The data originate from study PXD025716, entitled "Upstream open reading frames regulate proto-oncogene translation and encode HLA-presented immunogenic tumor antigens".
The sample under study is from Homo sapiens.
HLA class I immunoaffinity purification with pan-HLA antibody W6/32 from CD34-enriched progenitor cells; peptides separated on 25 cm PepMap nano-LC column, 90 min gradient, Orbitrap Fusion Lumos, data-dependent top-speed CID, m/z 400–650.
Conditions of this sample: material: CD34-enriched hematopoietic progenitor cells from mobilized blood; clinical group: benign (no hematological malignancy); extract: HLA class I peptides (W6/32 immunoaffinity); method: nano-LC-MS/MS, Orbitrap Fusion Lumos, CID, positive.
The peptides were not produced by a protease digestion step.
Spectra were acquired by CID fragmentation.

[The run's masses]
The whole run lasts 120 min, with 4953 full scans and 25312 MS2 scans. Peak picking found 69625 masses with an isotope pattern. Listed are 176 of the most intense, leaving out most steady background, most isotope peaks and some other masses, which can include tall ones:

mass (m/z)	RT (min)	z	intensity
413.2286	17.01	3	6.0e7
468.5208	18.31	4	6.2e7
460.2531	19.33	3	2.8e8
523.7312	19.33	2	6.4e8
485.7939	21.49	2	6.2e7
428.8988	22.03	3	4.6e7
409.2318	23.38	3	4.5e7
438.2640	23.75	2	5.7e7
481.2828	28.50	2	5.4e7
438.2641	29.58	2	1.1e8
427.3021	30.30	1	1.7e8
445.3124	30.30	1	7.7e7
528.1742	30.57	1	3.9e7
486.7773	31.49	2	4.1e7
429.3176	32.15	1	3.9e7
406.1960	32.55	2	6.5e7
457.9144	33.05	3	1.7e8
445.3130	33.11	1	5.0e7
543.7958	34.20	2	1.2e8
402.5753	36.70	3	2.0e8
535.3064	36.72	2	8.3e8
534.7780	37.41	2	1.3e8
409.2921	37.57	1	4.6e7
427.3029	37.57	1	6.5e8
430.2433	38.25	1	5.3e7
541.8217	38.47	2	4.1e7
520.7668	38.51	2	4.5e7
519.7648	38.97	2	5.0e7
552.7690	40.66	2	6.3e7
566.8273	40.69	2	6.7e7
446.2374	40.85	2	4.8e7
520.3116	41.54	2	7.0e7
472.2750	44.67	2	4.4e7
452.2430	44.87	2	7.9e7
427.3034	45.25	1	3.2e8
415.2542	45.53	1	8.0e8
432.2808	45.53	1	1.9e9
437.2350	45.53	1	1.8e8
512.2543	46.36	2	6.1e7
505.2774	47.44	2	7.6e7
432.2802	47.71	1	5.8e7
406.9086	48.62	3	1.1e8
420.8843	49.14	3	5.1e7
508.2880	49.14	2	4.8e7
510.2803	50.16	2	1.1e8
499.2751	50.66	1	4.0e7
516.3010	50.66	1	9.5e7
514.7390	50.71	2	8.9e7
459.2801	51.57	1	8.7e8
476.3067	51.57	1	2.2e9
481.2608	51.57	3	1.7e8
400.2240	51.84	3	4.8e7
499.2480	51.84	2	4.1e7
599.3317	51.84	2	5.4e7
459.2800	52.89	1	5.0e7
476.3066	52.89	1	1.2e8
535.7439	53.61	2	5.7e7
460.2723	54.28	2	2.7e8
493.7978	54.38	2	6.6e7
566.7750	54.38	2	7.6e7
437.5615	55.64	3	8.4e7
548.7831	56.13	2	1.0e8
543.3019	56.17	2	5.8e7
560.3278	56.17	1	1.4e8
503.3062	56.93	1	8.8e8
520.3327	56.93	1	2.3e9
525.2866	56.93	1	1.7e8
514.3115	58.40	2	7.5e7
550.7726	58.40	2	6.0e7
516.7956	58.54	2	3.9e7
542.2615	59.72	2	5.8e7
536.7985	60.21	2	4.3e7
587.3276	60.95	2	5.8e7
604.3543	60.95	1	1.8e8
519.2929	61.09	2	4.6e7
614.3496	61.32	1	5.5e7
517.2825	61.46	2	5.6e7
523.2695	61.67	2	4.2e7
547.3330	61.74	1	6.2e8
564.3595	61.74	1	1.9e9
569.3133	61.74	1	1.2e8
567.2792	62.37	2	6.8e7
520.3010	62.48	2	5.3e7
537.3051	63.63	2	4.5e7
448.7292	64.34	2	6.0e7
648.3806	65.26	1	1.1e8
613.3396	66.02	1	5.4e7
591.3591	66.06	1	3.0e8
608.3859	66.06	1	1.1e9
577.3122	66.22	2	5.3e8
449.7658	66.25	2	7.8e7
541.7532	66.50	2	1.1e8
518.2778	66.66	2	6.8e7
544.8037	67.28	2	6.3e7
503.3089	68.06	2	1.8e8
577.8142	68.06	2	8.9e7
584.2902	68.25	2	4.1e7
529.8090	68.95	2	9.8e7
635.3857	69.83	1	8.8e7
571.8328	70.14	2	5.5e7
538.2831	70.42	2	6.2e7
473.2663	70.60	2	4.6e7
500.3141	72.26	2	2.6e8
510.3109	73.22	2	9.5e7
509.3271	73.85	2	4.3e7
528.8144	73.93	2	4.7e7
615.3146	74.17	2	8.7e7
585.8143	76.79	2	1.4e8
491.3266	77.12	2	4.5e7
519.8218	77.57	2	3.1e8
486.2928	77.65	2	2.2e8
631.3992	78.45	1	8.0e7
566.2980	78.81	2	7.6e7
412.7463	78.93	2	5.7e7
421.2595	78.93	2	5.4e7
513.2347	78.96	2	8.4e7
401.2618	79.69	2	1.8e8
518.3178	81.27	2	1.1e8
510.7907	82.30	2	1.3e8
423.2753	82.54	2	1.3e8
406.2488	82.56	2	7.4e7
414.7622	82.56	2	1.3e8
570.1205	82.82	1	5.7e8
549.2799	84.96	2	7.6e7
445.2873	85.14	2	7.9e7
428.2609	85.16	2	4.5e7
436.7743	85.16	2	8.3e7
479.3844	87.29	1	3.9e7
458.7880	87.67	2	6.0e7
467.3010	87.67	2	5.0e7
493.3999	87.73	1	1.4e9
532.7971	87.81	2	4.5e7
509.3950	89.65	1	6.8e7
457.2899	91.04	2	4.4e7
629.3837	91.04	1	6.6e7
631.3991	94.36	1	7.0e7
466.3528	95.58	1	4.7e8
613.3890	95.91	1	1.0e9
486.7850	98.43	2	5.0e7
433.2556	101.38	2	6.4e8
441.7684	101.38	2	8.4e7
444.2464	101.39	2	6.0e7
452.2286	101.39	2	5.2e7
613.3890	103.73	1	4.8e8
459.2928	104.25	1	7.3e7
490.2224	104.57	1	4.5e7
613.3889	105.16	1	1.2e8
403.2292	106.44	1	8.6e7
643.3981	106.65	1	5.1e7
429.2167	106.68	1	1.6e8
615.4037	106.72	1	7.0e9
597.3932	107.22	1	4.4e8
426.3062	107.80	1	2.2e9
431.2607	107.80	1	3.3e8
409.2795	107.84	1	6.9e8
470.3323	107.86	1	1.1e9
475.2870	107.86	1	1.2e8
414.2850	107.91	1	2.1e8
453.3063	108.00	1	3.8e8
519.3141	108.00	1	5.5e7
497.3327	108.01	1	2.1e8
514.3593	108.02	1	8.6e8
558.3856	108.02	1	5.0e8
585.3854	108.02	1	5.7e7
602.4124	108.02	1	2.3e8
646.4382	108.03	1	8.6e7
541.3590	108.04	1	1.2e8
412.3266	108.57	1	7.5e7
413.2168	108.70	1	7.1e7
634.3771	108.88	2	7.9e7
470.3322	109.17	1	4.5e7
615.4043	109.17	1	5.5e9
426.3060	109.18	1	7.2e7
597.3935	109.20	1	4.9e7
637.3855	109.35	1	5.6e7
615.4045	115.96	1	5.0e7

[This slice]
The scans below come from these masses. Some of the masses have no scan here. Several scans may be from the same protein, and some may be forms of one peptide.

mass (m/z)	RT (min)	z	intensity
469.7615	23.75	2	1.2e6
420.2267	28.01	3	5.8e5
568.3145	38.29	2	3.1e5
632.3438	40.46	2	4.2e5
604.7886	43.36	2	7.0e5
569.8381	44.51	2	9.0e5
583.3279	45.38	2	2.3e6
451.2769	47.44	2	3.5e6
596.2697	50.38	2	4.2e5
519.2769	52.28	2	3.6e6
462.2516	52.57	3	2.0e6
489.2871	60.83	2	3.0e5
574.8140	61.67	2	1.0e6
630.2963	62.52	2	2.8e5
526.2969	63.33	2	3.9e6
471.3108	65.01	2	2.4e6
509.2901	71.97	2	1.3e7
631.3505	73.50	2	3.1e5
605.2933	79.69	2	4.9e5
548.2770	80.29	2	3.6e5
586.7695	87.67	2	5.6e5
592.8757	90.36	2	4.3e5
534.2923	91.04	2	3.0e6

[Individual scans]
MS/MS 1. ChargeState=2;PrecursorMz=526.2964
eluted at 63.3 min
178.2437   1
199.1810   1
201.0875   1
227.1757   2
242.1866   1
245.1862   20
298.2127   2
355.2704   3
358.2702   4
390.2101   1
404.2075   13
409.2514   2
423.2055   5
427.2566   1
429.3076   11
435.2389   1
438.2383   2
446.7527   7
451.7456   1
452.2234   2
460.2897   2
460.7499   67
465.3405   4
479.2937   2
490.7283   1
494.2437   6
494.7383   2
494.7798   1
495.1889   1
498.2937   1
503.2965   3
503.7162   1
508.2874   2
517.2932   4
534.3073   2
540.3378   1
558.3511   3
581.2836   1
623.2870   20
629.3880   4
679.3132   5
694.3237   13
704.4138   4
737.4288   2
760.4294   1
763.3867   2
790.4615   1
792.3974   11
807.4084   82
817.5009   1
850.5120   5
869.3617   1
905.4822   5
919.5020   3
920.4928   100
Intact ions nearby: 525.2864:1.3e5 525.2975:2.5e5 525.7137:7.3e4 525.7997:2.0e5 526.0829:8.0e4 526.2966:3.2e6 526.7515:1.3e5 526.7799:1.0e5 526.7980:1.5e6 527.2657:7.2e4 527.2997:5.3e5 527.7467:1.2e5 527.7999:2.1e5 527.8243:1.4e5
Sequence: KYMAEALLL, probability 0.99
Protein: Mitochondrial import receptor subunit TOM70 (TOMM70, O94826)
Fragment matches: 201.0875 is int(AE) | 227.1757 is y(2)-18 | 245.1862 is y(2) | 298.2127 is int(ALL) | 358.2702 is y(3) | 404.2075 is b(7)^2 | 423.2055 is b(3) | 427.2566 is int(EALL) | 429.3076 is y(4) | 451.7456 is b(8)-18^2 | 460.7499 is b(8)^2 | 494.2437 is b(4) | 495.1889 is int(YMAE) | 517.2932 is parent-18^2 | 540.3378 is y(5)-18 | 558.3511 is y(5) | 623.2870 is b(5) | 629.3880 is y(6) | 694.3237 is b(6) | 760.4294 is y(7) | 807.4084 is b(7) | 905.4822 is y(8)-18 | 920.4928 is b(8)

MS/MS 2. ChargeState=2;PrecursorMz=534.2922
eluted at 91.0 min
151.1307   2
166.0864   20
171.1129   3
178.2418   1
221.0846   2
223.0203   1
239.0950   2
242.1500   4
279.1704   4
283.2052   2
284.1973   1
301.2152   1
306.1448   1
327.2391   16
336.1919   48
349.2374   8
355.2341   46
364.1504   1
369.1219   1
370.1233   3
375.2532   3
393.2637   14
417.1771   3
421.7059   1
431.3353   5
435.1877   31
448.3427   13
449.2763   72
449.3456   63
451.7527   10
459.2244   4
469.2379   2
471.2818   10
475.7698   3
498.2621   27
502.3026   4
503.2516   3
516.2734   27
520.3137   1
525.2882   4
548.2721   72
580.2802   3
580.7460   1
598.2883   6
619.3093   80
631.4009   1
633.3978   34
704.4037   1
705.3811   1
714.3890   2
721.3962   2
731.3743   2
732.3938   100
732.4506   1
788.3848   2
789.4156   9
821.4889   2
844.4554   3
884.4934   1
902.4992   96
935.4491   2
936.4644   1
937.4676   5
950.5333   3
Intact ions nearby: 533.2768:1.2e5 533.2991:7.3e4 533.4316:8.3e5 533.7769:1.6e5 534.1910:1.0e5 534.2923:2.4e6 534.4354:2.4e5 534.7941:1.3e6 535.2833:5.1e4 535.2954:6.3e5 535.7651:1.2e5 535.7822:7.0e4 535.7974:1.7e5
Sequence: YAAEIAIGLF, probability 0.99
Protein: Protein kinase C beta type (PRKCB, P05771) (or a close relative)
Fragment matches: 166.0864 is y(1) | 171.1129 is int(IG) | 242.1500 is int(AIG) | 279.1704 is y(2) | 284.1973 is int(IGL) | 306.1448 is b(3) | 336.1919 is y(3) | 355.2341 is int(IAIG) | 417.1771 is b(4)-18 | 435.1877 is b(4) | 449.2763 is y(4) | 520.3137 is y(5) | 525.2882 is parent-18^2 | 548.2721 is b(5) | 619.3093 is b(6) | 633.3978 is y(6) | 704.4037 is a(7) | 714.3890 is b(7)-18 | 732.3938 is b(7) | 789.4156 is b(8) | 884.4934 is b(9)-18 | 902.4992 is b(9)

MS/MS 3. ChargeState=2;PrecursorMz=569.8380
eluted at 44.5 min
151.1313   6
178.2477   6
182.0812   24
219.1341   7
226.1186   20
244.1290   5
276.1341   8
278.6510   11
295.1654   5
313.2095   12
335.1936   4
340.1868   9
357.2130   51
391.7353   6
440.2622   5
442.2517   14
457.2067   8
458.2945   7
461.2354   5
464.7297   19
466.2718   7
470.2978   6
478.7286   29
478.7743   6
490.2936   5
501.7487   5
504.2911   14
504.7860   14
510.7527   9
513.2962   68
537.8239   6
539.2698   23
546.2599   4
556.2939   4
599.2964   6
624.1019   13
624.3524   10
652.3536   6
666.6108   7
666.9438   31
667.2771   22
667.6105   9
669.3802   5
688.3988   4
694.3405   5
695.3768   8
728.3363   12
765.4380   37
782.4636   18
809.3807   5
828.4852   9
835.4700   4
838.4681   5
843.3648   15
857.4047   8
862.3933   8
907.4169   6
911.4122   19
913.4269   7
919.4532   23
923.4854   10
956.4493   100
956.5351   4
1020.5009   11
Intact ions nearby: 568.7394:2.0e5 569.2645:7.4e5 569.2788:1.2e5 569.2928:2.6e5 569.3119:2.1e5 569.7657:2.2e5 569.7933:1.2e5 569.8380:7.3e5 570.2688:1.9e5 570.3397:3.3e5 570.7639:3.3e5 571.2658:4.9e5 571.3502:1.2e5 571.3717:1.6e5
Sequence: RRQDLLPQL, probability 0.99
Protein: Zinc finger protein ZXDC (ZXDC, Q2QGD7)
Fragment matches: 278.6510 is b(4)^2 | 313.2095 is b(2) | 335.1936 is b(5)^2 | 340.1868 is y(3)-17 | 357.2130 is y(3) | 391.7353 is b(6)^2 | 440.2622 is b(7)^2 | 470.2978 is y(4) | 504.2911 is b(8)^2 | 539.2698 is b(4)-17 | 556.2939 is b(4) | 652.3536 is b(5)-17 | 669.3802 is b(5) | 765.4380 is b(6)-17 | 782.4636 is b(6)
Likely also present: FQSHVEDLY (2+), giving 182.0812 is y(1) | 276.1341 is b(2) | 295.1654 is y(2) | 599.2964 is b(5) | 728.3363 is b(6) | 843.3648 is b(7) | 862.3933 is y(7) | 956.4493 is b(8)

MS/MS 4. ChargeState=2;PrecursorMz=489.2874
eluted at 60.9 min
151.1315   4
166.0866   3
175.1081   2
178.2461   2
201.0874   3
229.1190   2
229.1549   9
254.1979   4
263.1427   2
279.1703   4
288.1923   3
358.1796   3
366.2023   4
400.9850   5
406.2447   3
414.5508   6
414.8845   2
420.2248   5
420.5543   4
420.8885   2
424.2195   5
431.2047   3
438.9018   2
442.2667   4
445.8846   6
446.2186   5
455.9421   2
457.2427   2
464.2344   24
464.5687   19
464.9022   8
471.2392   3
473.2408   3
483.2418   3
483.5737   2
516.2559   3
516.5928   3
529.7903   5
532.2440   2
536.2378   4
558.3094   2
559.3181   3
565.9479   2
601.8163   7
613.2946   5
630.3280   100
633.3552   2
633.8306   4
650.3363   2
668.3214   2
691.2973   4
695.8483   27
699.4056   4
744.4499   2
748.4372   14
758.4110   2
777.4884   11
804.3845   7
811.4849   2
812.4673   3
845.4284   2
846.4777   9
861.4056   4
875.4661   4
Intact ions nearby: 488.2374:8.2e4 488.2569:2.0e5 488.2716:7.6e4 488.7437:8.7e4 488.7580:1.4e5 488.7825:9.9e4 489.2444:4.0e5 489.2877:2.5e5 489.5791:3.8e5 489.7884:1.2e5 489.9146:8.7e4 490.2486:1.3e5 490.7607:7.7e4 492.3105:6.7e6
Sequence: AEGSLKIFI, probability 0.85 / anything else, probability 0.15
Protein: Intermembrane lipid transfer protein VPS13D (VPS13D, Q5THJ4)
Fragment matches: 201.0874 is b(2) | 279.1703 is y(2) | 699.4056 is b(7) | 777.4884 is y(7) | 846.4777 is b(8)

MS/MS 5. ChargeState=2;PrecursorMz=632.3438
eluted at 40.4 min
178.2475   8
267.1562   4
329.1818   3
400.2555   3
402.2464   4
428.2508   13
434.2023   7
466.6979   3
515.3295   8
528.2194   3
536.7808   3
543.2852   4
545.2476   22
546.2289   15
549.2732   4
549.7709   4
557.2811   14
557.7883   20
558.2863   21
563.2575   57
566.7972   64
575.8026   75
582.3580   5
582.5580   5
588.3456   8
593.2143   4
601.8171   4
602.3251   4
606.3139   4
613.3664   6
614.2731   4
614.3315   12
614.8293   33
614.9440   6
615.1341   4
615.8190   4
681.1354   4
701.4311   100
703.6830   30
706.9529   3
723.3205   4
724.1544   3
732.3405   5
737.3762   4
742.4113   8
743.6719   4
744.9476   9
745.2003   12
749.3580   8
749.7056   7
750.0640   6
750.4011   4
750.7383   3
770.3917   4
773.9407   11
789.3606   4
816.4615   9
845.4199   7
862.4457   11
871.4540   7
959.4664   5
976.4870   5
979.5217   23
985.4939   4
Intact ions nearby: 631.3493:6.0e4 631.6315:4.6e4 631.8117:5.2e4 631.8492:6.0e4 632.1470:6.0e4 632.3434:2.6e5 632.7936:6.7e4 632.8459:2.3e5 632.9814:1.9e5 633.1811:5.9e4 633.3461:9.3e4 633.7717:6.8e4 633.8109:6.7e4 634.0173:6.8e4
Sequence: QRYDSVINRL, probability 0.99
Protein: Pre-mRNA cleavage complex 2 protein Pcf11 (PCF11, O94913)
Fragment matches: 267.1562 is b(2)-18 | 402.2464 is y(3) | 515.3295 is y(4) | 545.2476 is b(4)-18 | 546.2289 is b(4)-17 | 557.7883 is b(9)-18^2 | 558.2863 is b(9)-17^2 | 563.2575 is b(4) | 566.7972 is b(9)^2 | 701.4311 is y(6) | 749.3580 is b(6) | 816.4615 is y(7) | 845.4199 is b(7)-17 | 862.4457 is b(7) | 959.4664 is b(8)-17 | 976.4870 is b(8) | 979.5217 is y(8)

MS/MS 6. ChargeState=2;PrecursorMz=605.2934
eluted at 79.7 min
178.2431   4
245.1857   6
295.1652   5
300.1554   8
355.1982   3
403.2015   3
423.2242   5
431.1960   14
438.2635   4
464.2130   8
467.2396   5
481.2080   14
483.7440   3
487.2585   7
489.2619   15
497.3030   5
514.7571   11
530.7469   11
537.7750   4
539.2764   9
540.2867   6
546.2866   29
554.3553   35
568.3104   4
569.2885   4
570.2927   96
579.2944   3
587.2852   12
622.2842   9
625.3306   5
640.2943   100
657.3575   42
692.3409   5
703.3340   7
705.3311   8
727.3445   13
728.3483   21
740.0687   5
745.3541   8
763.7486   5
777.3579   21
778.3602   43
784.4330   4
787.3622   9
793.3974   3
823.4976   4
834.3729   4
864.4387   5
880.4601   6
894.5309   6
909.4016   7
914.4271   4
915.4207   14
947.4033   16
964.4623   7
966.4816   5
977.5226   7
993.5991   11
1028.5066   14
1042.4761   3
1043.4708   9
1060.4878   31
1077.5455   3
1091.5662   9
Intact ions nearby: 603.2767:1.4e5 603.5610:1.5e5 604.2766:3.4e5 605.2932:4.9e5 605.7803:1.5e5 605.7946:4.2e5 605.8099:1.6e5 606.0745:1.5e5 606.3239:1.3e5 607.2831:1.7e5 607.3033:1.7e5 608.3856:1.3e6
Sequence: EEAPNVFQLY, probability 0.99
Protein: Intermembrane lipid transfer protein VPS13D (VPS13D, Q5THJ4)
Fragment matches: 295.1652 is y(2) | 423.2242 is y(3) | 570.2927 is y(4) | 622.2842 is b(6)-18 | 640.2943 is b(6) | 787.3622 is b(7) | 880.4601 is y(7) | 915.4207 is b(8) | 1028.5066 is b(9)
Likely also present: AEVMPAQWEF (2+), giving 300.1554 is b(3) | 431.1960 is b(4) | 481.2080 is y(3) | 727.3445 is b(7) | 777.3579 is y(6)

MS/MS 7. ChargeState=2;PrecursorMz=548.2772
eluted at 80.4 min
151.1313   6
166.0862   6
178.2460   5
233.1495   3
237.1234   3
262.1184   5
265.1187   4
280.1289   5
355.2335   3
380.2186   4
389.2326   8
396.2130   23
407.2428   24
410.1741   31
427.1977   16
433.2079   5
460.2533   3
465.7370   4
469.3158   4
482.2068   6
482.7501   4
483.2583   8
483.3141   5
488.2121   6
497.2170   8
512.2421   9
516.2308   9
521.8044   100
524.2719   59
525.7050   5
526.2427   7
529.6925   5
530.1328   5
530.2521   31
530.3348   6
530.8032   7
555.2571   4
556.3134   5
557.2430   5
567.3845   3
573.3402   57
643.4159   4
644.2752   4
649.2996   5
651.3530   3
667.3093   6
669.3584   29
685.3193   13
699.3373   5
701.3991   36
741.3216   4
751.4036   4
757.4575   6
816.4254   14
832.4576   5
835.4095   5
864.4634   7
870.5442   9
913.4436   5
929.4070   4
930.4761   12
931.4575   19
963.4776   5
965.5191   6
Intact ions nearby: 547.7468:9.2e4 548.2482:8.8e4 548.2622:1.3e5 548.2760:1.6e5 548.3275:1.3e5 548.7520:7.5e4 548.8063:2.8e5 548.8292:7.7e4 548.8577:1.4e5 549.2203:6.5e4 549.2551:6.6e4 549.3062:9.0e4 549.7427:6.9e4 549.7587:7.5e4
Sequence: QLIDAQFNF, probability 0.99
Protein: Poly(A) RNA polymerase GLD2 (TENT2, Q6PIY7)
Fragment matches: 166.0862 is y(1) | 262.1184 is y(2)-18 | 280.1289 is y(2) | 355.2335 is b(3) | 410.1741 is y(3)-17 | 427.1977 is y(3) | 524.2719 is b(5)-17 | 555.2571 is y(4) | 651.3530 is b(6)-18 | 669.3584 is b(6) | 741.3216 is y(6) | 816.4254 is b(7) | 913.4436 is b(8)-17 | 930.4761 is b(8)
Likely also present: VFVNIQYTL (2+), giving 233.1495 is y(2) | 396.2130 is y(3) | 460.2533 is b(4) | 573.3402 is b(5) | 701.3991 is b(6) | 751.4036 is y(6) | 864.4634 is b(7)

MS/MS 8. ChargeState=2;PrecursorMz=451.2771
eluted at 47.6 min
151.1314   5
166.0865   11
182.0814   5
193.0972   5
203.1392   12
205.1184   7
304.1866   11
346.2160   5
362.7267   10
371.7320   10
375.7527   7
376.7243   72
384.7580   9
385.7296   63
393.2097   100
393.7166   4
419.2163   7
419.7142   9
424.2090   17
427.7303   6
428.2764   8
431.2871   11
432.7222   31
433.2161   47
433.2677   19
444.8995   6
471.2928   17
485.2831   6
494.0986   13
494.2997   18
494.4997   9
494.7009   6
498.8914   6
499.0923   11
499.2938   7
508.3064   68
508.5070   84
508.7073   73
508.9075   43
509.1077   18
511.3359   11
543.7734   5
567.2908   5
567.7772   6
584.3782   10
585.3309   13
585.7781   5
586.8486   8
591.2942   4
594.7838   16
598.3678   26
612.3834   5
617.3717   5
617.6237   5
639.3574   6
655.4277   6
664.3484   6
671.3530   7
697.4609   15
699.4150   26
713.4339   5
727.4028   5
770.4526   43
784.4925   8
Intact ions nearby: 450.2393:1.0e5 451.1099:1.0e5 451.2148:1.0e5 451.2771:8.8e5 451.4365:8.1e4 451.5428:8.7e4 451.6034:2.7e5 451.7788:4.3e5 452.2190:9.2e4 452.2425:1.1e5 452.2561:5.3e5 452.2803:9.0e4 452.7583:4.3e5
Sequence: GRISALTAL, probability 0.70 / RQSLLTAI, probability 0.25
Protein: Perforin-1 (PRF1, P14222), if the peptide is right
Fragment matches (best match): 203.1392 is y(2) | 304.1866 is y(3) | 376.7243 is b(8)-18^2 | 385.7296 is b(8)^2 | 485.2831 is b(5) | 598.3678 is b(6) | 699.4150 is b(7) | 770.4526 is b(8)

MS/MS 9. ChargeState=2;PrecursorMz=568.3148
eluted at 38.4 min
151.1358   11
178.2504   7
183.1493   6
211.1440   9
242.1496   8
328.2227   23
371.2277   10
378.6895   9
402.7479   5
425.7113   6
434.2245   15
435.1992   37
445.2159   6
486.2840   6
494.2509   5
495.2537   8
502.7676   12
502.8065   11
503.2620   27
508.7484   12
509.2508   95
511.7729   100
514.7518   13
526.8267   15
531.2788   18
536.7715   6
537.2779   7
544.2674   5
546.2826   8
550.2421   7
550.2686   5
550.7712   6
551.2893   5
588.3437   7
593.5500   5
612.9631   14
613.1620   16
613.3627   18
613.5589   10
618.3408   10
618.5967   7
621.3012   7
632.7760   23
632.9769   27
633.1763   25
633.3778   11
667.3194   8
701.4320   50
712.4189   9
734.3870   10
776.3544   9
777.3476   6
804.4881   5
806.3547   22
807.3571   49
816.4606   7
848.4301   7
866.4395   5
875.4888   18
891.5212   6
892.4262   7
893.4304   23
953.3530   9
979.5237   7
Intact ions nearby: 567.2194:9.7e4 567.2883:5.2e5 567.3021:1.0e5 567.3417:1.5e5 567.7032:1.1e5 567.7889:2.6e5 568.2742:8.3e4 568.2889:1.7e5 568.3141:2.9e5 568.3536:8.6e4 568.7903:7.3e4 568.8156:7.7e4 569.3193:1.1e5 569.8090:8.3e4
Against scan 5, this peptide measures about 128.06 Da lighter. Recurring here: scan 5's y(6), y(7) and y(8). Shifted by that mass, divided by the ion's charge: scan 5's b(4) to 435.1992 (b(3) here), b(6) to 621.3012 (b(5) here), b(7) to 734.3870 (b(6) here), b(8) to 848.4301 (b(7) here), b(9)^2 to 502.7676 (b(8)^2 here).
Sequence: RYDSVINRL, probability 0.90
Protein: Pre-mRNA cleavage complex 2 protein Pcf11 (PCF11, O94913)
Fragment matches: 435.1992 is b(3) | 494.2509 is b(8)-17^2 | 502.7676 is b(8)^2 | 621.3012 is b(5) | 701.4320 is y(6) | 734.3870 is b(6) | 816.4606 is y(7) | 848.4301 is b(7) | 979.5237 is y(8)

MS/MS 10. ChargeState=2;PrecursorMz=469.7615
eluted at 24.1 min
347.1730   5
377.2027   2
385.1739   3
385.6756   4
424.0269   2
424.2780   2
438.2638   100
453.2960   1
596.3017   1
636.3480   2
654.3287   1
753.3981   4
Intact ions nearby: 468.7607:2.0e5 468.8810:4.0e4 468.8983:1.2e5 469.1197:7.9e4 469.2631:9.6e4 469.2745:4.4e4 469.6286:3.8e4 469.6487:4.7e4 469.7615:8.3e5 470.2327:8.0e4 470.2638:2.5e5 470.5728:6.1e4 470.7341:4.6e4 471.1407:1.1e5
Sequence: none found

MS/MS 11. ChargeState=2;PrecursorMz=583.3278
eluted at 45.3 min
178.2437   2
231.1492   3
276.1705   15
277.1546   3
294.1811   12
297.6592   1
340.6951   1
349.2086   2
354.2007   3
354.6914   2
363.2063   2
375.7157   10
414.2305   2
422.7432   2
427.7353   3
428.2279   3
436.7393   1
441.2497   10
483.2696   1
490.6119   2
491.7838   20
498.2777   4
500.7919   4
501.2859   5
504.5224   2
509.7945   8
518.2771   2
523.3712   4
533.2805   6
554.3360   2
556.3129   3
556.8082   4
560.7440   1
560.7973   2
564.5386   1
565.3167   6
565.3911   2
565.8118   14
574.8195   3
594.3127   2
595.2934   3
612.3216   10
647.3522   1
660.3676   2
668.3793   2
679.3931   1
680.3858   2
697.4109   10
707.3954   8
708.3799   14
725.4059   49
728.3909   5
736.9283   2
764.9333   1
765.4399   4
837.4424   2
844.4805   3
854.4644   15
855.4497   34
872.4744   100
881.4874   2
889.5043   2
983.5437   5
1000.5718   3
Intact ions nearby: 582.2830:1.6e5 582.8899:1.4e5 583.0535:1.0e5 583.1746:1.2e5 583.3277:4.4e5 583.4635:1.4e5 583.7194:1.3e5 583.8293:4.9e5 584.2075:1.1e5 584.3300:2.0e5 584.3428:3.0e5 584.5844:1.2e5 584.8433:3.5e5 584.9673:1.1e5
Sequence: QRNVNIFKF, probability 0.99
Protein: L-lactate dehydrogenase A chain (LDHA, P00338)
Fragment matches: 276.1705 is y(2)-18 | 277.1546 is y(2)-17 | 294.1811 is y(2) | 297.6592 is b(5)-18^2 | 354.2007 is b(6)-18^2 | 354.6914 is b(6)-17^2 | 363.2063 is b(6)^2 | 375.7157 is y(6)-17^2 | 427.7353 is b(7)-18^2 | 428.2279 is b(7)-17^2 | 436.7393 is b(7)^2 | 441.2497 is y(3) | 491.7838 is b(8)-18^2 | 498.2777 is b(4) | 500.7919 is b(8)^2 | 554.3360 is y(4) | 574.8195 is parent-17^2 | 594.3127 is b(5)-18 | 595.2934 is b(5)-17 | 612.3216 is b(5) | 668.3793 is y(5) | 697.4109 is a(6) | 707.3954 is b(6)-18 | 708.3799 is b(6)-17 | 725.4059 is b(6) | 844.4805 is a(7) | 854.4644 is b(7)-18 | 855.4497 is b(7)-17 | 872.4744 is b(7) | 881.4874 is y(7) | 983.5437 is b(8)-17 | 1000.5718 is b(8)

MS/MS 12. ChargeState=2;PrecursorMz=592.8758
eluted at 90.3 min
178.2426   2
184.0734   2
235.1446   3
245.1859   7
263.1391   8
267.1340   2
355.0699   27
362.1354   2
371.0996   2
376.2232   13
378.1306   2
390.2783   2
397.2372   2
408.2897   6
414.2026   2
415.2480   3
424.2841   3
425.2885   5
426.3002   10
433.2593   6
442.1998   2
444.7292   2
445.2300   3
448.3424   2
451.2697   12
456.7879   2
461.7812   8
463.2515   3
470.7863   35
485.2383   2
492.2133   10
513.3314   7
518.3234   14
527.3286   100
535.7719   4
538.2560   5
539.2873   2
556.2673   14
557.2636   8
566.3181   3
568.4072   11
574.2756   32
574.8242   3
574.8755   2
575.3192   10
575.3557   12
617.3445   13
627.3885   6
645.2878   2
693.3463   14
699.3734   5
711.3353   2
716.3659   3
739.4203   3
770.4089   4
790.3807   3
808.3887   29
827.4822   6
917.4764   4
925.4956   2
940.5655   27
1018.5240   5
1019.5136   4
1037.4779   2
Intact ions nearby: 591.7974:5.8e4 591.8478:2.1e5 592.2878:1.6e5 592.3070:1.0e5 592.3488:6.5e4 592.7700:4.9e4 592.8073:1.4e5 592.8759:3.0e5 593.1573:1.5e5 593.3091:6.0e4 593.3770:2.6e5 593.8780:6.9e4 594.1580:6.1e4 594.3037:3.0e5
Sequence: M(ox)RLSLPLLLL, probability 0.90
Protein: Marginal zone B- and B1-cell-specific protein (MZB1, Q8WU39)
Fragment matches: 245.1859 is y(2) | 461.7812 is b(8)-18^2 | 470.7863 is b(8)^2 | 518.3234 is b(9)-18^2 | 527.3286 is b(9)^2 | 568.4072 is y(5) | 617.3445 is b(5) | 827.4822 is b(7) | 940.5655 is b(8)
Likely also present: VYLPPEAFTF (2+), giving 263.1391 is b(2) | 267.1340 is y(2) | 376.2232 is b(3) | 414.2026 is y(3) | 485.2383 is y(4) | 699.3734 is b(6) | 711.3353 is y(6) | 770.4089 is b(7) | 808.3887 is y(7) | 917.4764 is b(8) | 1018.5240 is b(9)

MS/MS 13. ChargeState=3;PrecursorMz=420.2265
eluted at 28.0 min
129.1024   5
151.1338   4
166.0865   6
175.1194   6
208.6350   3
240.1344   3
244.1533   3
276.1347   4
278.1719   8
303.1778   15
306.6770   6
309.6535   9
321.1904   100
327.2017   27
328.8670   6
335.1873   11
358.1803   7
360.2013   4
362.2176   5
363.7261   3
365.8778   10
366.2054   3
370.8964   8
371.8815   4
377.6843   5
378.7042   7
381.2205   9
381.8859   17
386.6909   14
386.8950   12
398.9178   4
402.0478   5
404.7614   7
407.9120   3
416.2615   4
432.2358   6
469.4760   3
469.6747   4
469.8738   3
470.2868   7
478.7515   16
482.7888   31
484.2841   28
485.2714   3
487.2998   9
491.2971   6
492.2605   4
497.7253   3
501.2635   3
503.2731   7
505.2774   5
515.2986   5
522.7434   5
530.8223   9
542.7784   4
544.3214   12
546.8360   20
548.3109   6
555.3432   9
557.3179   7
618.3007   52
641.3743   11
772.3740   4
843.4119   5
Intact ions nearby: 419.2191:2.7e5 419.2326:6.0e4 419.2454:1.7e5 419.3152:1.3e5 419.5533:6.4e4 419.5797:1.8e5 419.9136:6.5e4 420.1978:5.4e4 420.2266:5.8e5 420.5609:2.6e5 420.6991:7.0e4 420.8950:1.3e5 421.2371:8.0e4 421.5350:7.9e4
Sequence: RQFADPGALQR, probability 0.99
Protein: Zinc finger and BTB domain-containing protein 17 (ZBTB17, Q13105)
Fragment matches: 175.1194 is y(1) | 208.6350 is y(3)^2 | 244.1533 is y(4)^2 | 276.1347 is int(QF) | 303.1778 is y(2) | 309.6535 is b(5)^2 | 321.1904 is y(6)^2 | 358.1803 is b(6)^2 | 377.6843 is b(7)-18^2 | 378.7042 is y(7)^2 | 386.6909 is b(7)^2 | 416.2615 is y(3) | 432.2358 is b(3) | 478.7515 is b(9)^2 | 487.2998 is y(4) | 503.2731 is b(4) | 542.7784 is b(10)^2 | 544.3214 is y(5) | 618.3007 is b(5) | 641.3743 is y(6) | 772.3740 is b(7) | 843.4119 is b(8)

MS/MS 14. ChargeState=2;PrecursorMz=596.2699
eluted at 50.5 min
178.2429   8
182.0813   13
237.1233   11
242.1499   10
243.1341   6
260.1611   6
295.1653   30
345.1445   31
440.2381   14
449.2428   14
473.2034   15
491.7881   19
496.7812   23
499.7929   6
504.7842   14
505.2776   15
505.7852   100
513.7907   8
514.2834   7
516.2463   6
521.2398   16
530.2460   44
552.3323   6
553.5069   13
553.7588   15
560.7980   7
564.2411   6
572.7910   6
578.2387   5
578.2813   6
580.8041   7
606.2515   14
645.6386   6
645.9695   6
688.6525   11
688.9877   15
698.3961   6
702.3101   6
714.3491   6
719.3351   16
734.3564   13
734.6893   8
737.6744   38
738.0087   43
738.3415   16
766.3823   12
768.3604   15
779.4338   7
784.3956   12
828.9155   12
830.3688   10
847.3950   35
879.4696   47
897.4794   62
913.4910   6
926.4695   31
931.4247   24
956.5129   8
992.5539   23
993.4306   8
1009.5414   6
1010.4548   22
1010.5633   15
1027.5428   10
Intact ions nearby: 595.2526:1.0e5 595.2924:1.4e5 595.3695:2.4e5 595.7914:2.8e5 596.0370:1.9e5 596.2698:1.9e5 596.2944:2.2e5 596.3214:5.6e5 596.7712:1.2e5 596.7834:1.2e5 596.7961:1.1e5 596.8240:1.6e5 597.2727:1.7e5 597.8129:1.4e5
Sequence: YANEQLQYY, probability 0.99
Protein: Unconventional myosin-IXb (MYO9B, Q13459)
Fragment matches: 182.0813 is y(1) | 345.1445 is y(2) | 473.2034 is y(3) | 606.2515 is b(5) | 702.3101 is b(6)-17 | 714.3491 is y(5) | 719.3351 is b(6) | 830.3688 is b(7)-17 | 847.3950 is b(7) | 993.4306 is b(8)-17 | 1010.4548 is b(8)

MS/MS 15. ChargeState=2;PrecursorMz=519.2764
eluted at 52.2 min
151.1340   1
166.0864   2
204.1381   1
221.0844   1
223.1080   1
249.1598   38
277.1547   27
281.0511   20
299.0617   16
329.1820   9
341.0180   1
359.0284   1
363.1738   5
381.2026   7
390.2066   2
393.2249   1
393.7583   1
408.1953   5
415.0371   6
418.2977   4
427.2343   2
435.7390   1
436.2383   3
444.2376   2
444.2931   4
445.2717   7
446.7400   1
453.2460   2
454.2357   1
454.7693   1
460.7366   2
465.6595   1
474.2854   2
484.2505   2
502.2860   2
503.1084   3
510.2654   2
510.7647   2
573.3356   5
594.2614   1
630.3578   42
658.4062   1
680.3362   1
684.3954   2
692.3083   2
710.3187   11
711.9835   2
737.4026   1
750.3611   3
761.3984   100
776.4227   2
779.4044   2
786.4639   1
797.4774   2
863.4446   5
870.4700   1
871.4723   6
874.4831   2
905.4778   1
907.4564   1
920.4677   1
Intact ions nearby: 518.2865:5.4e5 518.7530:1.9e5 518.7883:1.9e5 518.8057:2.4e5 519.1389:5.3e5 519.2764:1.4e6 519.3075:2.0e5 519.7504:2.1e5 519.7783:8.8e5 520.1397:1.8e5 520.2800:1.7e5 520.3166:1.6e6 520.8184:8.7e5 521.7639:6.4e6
Sequence: YLMGERLGV, probability 0.99
Protein: L-lactate dehydrogenase A chain (LDHA, P00338)
Fragment matches: 249.1598 is a(2) | 277.1547 is b(2) | 381.2026 is y(7)^2 | 408.1953 is b(3) | 444.2931 is y(4) | 460.7366 is b(8)^2 | 510.7647 is parent-17^2 | 573.3356 is y(5) | 594.2614 is b(5) | 630.3578 is y(6) | 750.3611 is b(6) | 761.3984 is y(7) | 863.4446 is b(7) | 874.4831 is y(8) | 920.4677 is b(8)

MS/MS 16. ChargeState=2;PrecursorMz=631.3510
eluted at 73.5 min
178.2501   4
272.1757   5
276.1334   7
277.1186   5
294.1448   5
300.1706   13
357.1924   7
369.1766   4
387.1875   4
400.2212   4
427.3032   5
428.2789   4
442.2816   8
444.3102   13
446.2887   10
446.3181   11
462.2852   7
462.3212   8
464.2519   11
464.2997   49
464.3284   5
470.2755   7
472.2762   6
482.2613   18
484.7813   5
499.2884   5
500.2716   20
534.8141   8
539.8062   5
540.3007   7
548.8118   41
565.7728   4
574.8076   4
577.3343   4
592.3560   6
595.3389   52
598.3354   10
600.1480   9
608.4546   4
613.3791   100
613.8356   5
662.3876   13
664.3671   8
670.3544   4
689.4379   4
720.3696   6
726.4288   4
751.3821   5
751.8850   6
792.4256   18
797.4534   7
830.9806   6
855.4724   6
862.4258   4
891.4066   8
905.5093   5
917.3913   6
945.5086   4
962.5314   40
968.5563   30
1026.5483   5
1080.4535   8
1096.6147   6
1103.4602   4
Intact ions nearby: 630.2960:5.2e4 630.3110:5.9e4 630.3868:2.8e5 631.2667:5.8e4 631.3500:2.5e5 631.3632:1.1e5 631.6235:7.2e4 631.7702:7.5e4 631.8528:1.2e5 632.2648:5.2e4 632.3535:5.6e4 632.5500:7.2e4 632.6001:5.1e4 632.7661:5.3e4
Sequence: LWGIQKELQF, probability 0.99
Protein: L-lactate dehydrogenase A chain (LDHA, P00338)
Fragment matches: 272.1757 is a(2) | 276.1334 is y(2)-18 | 277.1186 is y(2)-17 | 294.1448 is y(2) | 300.1706 is b(2) | 357.1924 is b(3) | 442.2816 is a(4) | 470.2755 is b(4) | 484.7813 is b(8)^2 | 499.2884 is int(IQKE) | 539.8062 is b(9)-18^2 | 540.3007 is b(9)-17^2 | 548.8118 is b(9)^2 | 574.8076 is y(9)^2 | 598.3354 is b(5) | 664.3671 is y(5) | 726.4288 is b(6) | 792.4256 is y(6) | 855.4724 is b(7) | 905.5093 is y(7) | 945.5086 is y(8)-17 | 962.5314 is y(8) | 968.5563 is b(8) | 1096.6147 is b(9)

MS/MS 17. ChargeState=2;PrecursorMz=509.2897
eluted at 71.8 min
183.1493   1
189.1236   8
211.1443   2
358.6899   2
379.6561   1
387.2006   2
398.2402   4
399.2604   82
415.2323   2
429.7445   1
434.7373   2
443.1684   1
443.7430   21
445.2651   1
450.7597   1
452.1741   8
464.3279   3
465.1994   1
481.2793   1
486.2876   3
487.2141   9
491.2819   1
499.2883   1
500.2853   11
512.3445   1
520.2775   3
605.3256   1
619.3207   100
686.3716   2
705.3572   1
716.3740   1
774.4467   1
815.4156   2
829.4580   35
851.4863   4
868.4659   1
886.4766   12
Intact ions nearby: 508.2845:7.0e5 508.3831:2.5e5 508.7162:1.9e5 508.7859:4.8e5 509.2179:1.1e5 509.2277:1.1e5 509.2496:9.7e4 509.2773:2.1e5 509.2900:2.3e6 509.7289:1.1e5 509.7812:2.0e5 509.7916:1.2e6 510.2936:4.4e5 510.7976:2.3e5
Sequence: SRFDIPLGL, probability 0.99
Protein: Pre-mRNA cleavage complex 2 protein Pcf11 (PCF11, O94913)
Fragment matches: 183.1493 is int(IP-28) | 189.1236 is y(2) | 211.1443 is int(IP) | 358.6899 is b(6)^2 | 399.2604 is y(4) | 415.2323 is b(7)^2 | 434.7373 is b(8)-18^2 | 443.7430 is b(8)^2 | 500.2853 is parent-18^2 | 512.3445 is y(5) | 619.3207 is b(5) | 716.3740 is b(6) | 774.4467 is y(7) | 829.4580 is b(7) | 868.4659 is b(8)-18 | 886.4766 is b(8)

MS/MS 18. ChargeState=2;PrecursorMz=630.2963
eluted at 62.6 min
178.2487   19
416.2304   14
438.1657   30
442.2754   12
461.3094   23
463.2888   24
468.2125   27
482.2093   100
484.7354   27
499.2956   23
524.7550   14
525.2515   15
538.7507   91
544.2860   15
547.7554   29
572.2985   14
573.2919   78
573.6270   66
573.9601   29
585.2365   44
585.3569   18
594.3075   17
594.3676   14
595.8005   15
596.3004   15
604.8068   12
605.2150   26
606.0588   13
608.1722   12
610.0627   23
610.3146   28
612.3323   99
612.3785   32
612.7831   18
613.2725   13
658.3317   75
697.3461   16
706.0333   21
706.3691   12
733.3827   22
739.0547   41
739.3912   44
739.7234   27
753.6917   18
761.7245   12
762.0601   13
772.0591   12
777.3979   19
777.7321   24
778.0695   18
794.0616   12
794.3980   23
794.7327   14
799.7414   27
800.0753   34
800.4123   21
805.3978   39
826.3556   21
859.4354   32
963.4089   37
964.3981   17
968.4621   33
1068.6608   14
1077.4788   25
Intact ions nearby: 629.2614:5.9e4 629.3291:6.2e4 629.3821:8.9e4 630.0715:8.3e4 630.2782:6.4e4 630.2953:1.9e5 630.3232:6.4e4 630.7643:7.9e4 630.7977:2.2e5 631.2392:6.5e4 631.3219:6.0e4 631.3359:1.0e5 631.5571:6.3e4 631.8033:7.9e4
Sequence: QYYFNQHIF, probability 0.99
Protein: Unconventional myosin-IXb (MYO9B, Q13459)
Fragment matches: 416.2304 is y(3) | 438.1657 is b(3)-17 | 482.2093 is b(7)-18^2 | 484.7354 is y(7)^2 | 538.7507 is b(8)-18^2 | 544.2860 is y(4) | 547.7554 is b(8)^2 | 585.2365 is b(4)-17 | 658.3317 is y(5) | 805.3978 is y(6) | 826.3556 is b(6)-18 | 963.4089 is b(7)-18 | 964.3981 is b(7)-17 | 968.4621 is y(7) | 1077.4788 is b(8)-17

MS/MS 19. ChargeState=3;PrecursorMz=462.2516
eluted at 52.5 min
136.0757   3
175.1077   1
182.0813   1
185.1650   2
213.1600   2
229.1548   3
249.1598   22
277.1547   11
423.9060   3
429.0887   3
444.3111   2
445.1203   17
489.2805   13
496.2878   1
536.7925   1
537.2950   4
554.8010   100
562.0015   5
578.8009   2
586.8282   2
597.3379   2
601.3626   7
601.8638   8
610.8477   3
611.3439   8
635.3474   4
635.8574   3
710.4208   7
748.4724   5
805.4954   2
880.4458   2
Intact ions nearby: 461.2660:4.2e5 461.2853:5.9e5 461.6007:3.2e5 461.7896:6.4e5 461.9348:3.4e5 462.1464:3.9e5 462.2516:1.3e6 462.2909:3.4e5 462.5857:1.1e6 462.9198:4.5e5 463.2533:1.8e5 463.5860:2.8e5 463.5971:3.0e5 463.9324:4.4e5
Sequence: YLMGERLGVHPL, probability 0.90
Protein: L-lactate dehydrogenase A chain (LDHA, P00338)
Fragment matches: 136.0757 is immonium Y | 229.1548 is y(2) | 249.1598 is a(2) | 277.1547 is b(2) | 489.2805 is y(9)^2 | 554.8010 is y(10)^2 | 578.8009 is b(10)^2 | 611.3439 is y(11)^2

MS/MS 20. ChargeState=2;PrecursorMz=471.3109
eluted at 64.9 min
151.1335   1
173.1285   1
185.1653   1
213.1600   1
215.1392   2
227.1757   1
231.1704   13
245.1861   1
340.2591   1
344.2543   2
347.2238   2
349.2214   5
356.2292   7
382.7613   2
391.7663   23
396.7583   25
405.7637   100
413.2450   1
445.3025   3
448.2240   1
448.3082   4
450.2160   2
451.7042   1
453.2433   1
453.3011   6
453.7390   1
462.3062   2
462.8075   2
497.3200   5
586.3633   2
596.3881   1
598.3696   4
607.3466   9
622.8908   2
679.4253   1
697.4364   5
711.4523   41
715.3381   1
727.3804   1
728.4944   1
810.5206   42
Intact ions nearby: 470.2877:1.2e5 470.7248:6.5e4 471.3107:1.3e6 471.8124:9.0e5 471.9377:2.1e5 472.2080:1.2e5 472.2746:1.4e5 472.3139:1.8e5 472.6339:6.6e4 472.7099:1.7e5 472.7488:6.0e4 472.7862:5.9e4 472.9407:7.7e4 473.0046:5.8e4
Sequence: GRIGLTIVI, probability 0.40 / RINLTVLL, probability 0.30 / GRVLAVTLL, probability 0.25
Protein: Choline/ethanolamine transporter FLVCR2 (FLVCR2, Q9UPI3), if the peptide is right
Fragment matches (best match): 213.1600 is y(2)-18 | 215.1392 is int(LT) | 231.1704 is y(2) | 344.2543 is y(3) | 347.2238 is b(7)-18^2 | 356.2292 is b(7)^2 | 396.7583 is b(8)-18^2 | 405.7637 is b(8)^2 | 445.3025 is y(4) | 462.3062 is parent-18^2 | 497.3200 is b(5) | 598.3696 is b(6) | 711.4523 is b(7) | 728.4944 is y(7) | 810.5206 is b(8)

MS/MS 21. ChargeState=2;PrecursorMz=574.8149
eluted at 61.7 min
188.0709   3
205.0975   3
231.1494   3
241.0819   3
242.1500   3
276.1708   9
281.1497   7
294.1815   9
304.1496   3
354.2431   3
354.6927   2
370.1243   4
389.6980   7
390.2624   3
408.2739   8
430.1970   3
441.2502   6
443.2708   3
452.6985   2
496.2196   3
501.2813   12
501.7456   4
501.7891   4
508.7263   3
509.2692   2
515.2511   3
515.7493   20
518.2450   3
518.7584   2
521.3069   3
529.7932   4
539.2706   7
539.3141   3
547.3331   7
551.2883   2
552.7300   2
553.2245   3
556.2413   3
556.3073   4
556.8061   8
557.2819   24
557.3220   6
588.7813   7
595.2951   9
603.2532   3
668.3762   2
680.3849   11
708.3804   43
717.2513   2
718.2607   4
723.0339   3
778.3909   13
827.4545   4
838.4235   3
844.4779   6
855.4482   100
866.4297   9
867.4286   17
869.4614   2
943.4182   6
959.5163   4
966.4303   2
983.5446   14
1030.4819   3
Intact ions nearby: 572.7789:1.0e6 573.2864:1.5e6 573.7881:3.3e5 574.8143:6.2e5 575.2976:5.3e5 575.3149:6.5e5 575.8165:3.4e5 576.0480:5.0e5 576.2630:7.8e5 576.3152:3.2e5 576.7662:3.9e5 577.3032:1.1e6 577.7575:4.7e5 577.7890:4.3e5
Against scan 11, this peptide measures about 17.03 Da lighter. Shared peaks include scan 11's y(2), y(3) and y(5). Shifted by that mass, divided by the ion's charge: scan 11's b(5) to 595.2951, b(6) to 708.3804, b(6)^2 to 354.6927, b(7) to 855.4482, b(8) to 983.5446.
Sequence: (pyro)-QRNVNIFKF, probability 0.99
Protein: L-lactate dehydrogenase A chain (LDHA, P00338)
Fragment matches: 276.1708 is y(2)-18 | 294.1815 is y(2) | 354.6927 is b(6)^2 | 441.2502 is y(3) | 595.2951 is b(5) | 668.3762 is y(5) | 680.3849 is a(6) | 708.3804 is b(6) | 827.4545 is a(7) | 838.4235 is b(7)-17 | 855.4482 is b(7) | 983.5446 is b(8)

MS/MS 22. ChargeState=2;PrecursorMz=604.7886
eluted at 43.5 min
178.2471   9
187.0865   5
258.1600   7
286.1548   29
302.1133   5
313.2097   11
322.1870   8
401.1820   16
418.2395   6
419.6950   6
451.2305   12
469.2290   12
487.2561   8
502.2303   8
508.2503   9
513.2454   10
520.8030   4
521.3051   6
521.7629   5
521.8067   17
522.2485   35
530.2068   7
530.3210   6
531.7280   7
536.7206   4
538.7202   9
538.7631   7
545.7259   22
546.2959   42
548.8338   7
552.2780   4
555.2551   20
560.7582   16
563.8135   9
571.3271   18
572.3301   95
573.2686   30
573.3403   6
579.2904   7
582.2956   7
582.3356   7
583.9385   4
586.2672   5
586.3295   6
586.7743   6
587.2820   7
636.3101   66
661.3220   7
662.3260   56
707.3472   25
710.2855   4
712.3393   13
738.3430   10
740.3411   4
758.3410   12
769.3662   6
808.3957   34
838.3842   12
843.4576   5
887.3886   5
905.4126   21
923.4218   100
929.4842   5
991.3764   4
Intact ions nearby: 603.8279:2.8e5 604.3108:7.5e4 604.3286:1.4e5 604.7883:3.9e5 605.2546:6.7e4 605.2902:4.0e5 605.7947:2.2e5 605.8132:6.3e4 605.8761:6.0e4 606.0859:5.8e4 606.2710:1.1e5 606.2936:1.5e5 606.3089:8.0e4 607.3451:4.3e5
Sequence: VWDTAGQERF, probability 0.99
Protein: Ras-related protein Rab-33A (RAB33A, Q14088) (or a close relative)
Fragment matches: 258.1600 is a(2) | 286.1548 is b(2) | 302.1133 is int(WD) | 322.1870 is y(2) | 401.1820 is b(3) | 451.2305 is y(3) | 502.2303 is b(4) | 513.2454 is b(9)-18^2 | 522.2485 is b(9)^2 | 555.2551 is y(9)^2 | 573.2686 is b(5) | 579.2904 is y(4) | 636.3101 is y(5) | 707.3472 is y(6) | 740.3411 is b(7)-18 | 758.3410 is b(7) | 808.3957 is y(7) | 887.3886 is b(8) | 905.4126 is y(8)-18 | 923.4218 is y(8)

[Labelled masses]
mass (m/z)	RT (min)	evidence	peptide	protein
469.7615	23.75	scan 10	no label	-
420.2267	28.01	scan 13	RQFADPGALQR	ZBTB17
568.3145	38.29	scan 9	RYDSVINRL	PCF11
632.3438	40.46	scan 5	QRYDSVINRL	PCF11
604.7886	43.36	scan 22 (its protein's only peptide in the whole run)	VWDTAGQERF	RAB33A (or a close relative) (rests on one peptide)
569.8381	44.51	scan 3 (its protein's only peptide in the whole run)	RRQDLLPQL	ZXDC (rests on one peptide)
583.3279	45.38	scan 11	QRNVNIFKF	LDHA
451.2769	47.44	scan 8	GRISALTAL (uncertain)	PRF1, if the peptide is right
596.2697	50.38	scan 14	YANEQLQYY	MYO9B
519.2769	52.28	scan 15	YLMGERLGV	LDHA
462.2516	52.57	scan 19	YLMGERLGVHPL	LDHA
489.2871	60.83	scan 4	AEGSLKIFI	VPS13D
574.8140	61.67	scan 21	(pyro)-QRNVNIFKF	LDHA
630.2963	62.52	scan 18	QYYFNQHIF	MYO9B
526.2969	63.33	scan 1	KYMAEALLL	TOMM70
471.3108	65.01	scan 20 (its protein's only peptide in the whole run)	GRIGLTIVI (only a guess)	FLVCR2, if the peptide is right (rests on one peptide)
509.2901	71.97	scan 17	SRFDIPLGL	PCF11
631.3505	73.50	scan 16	LWGIQKELQF	LDHA
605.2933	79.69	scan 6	EEAPNVFQLY	VPS13D
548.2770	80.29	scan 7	QLIDAQFNF	TENT2
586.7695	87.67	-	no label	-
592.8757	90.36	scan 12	M(ox)RLSLPLLLL	MZB1
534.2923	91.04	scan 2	YAAEIAIGLF	PRKCB (or a close relative)

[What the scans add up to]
- Scans 4 and 6: 2 peptides of Intermembrane lipid transfer protein VPS13D (VPS13D, Q5THJ4). These scans cover residues 1730-1739 and 3272-3280 of its 4388 residues.
- Scans 5, 9 and 17: 3 peptides of Pre-mRNA cleavage complex 2 protein Pcf11 (PCF11, O94913). These scans cover residues 1103-1111 and 1328-1337 of its 1555 residues.
- Scans 11, 15, 16, 19 and 21: 4 peptides of L-lactate dehydrogenase A chain (LDHA, P00338). These scans cover residues 111-119, 172-183 and 323-332 of its 332 residues.
- Scans 14 and 18: 2 peptides of Unconventional myosin-IXb (MYO9B, Q13459). These scans cover residues 539-553 of its 2157 residues.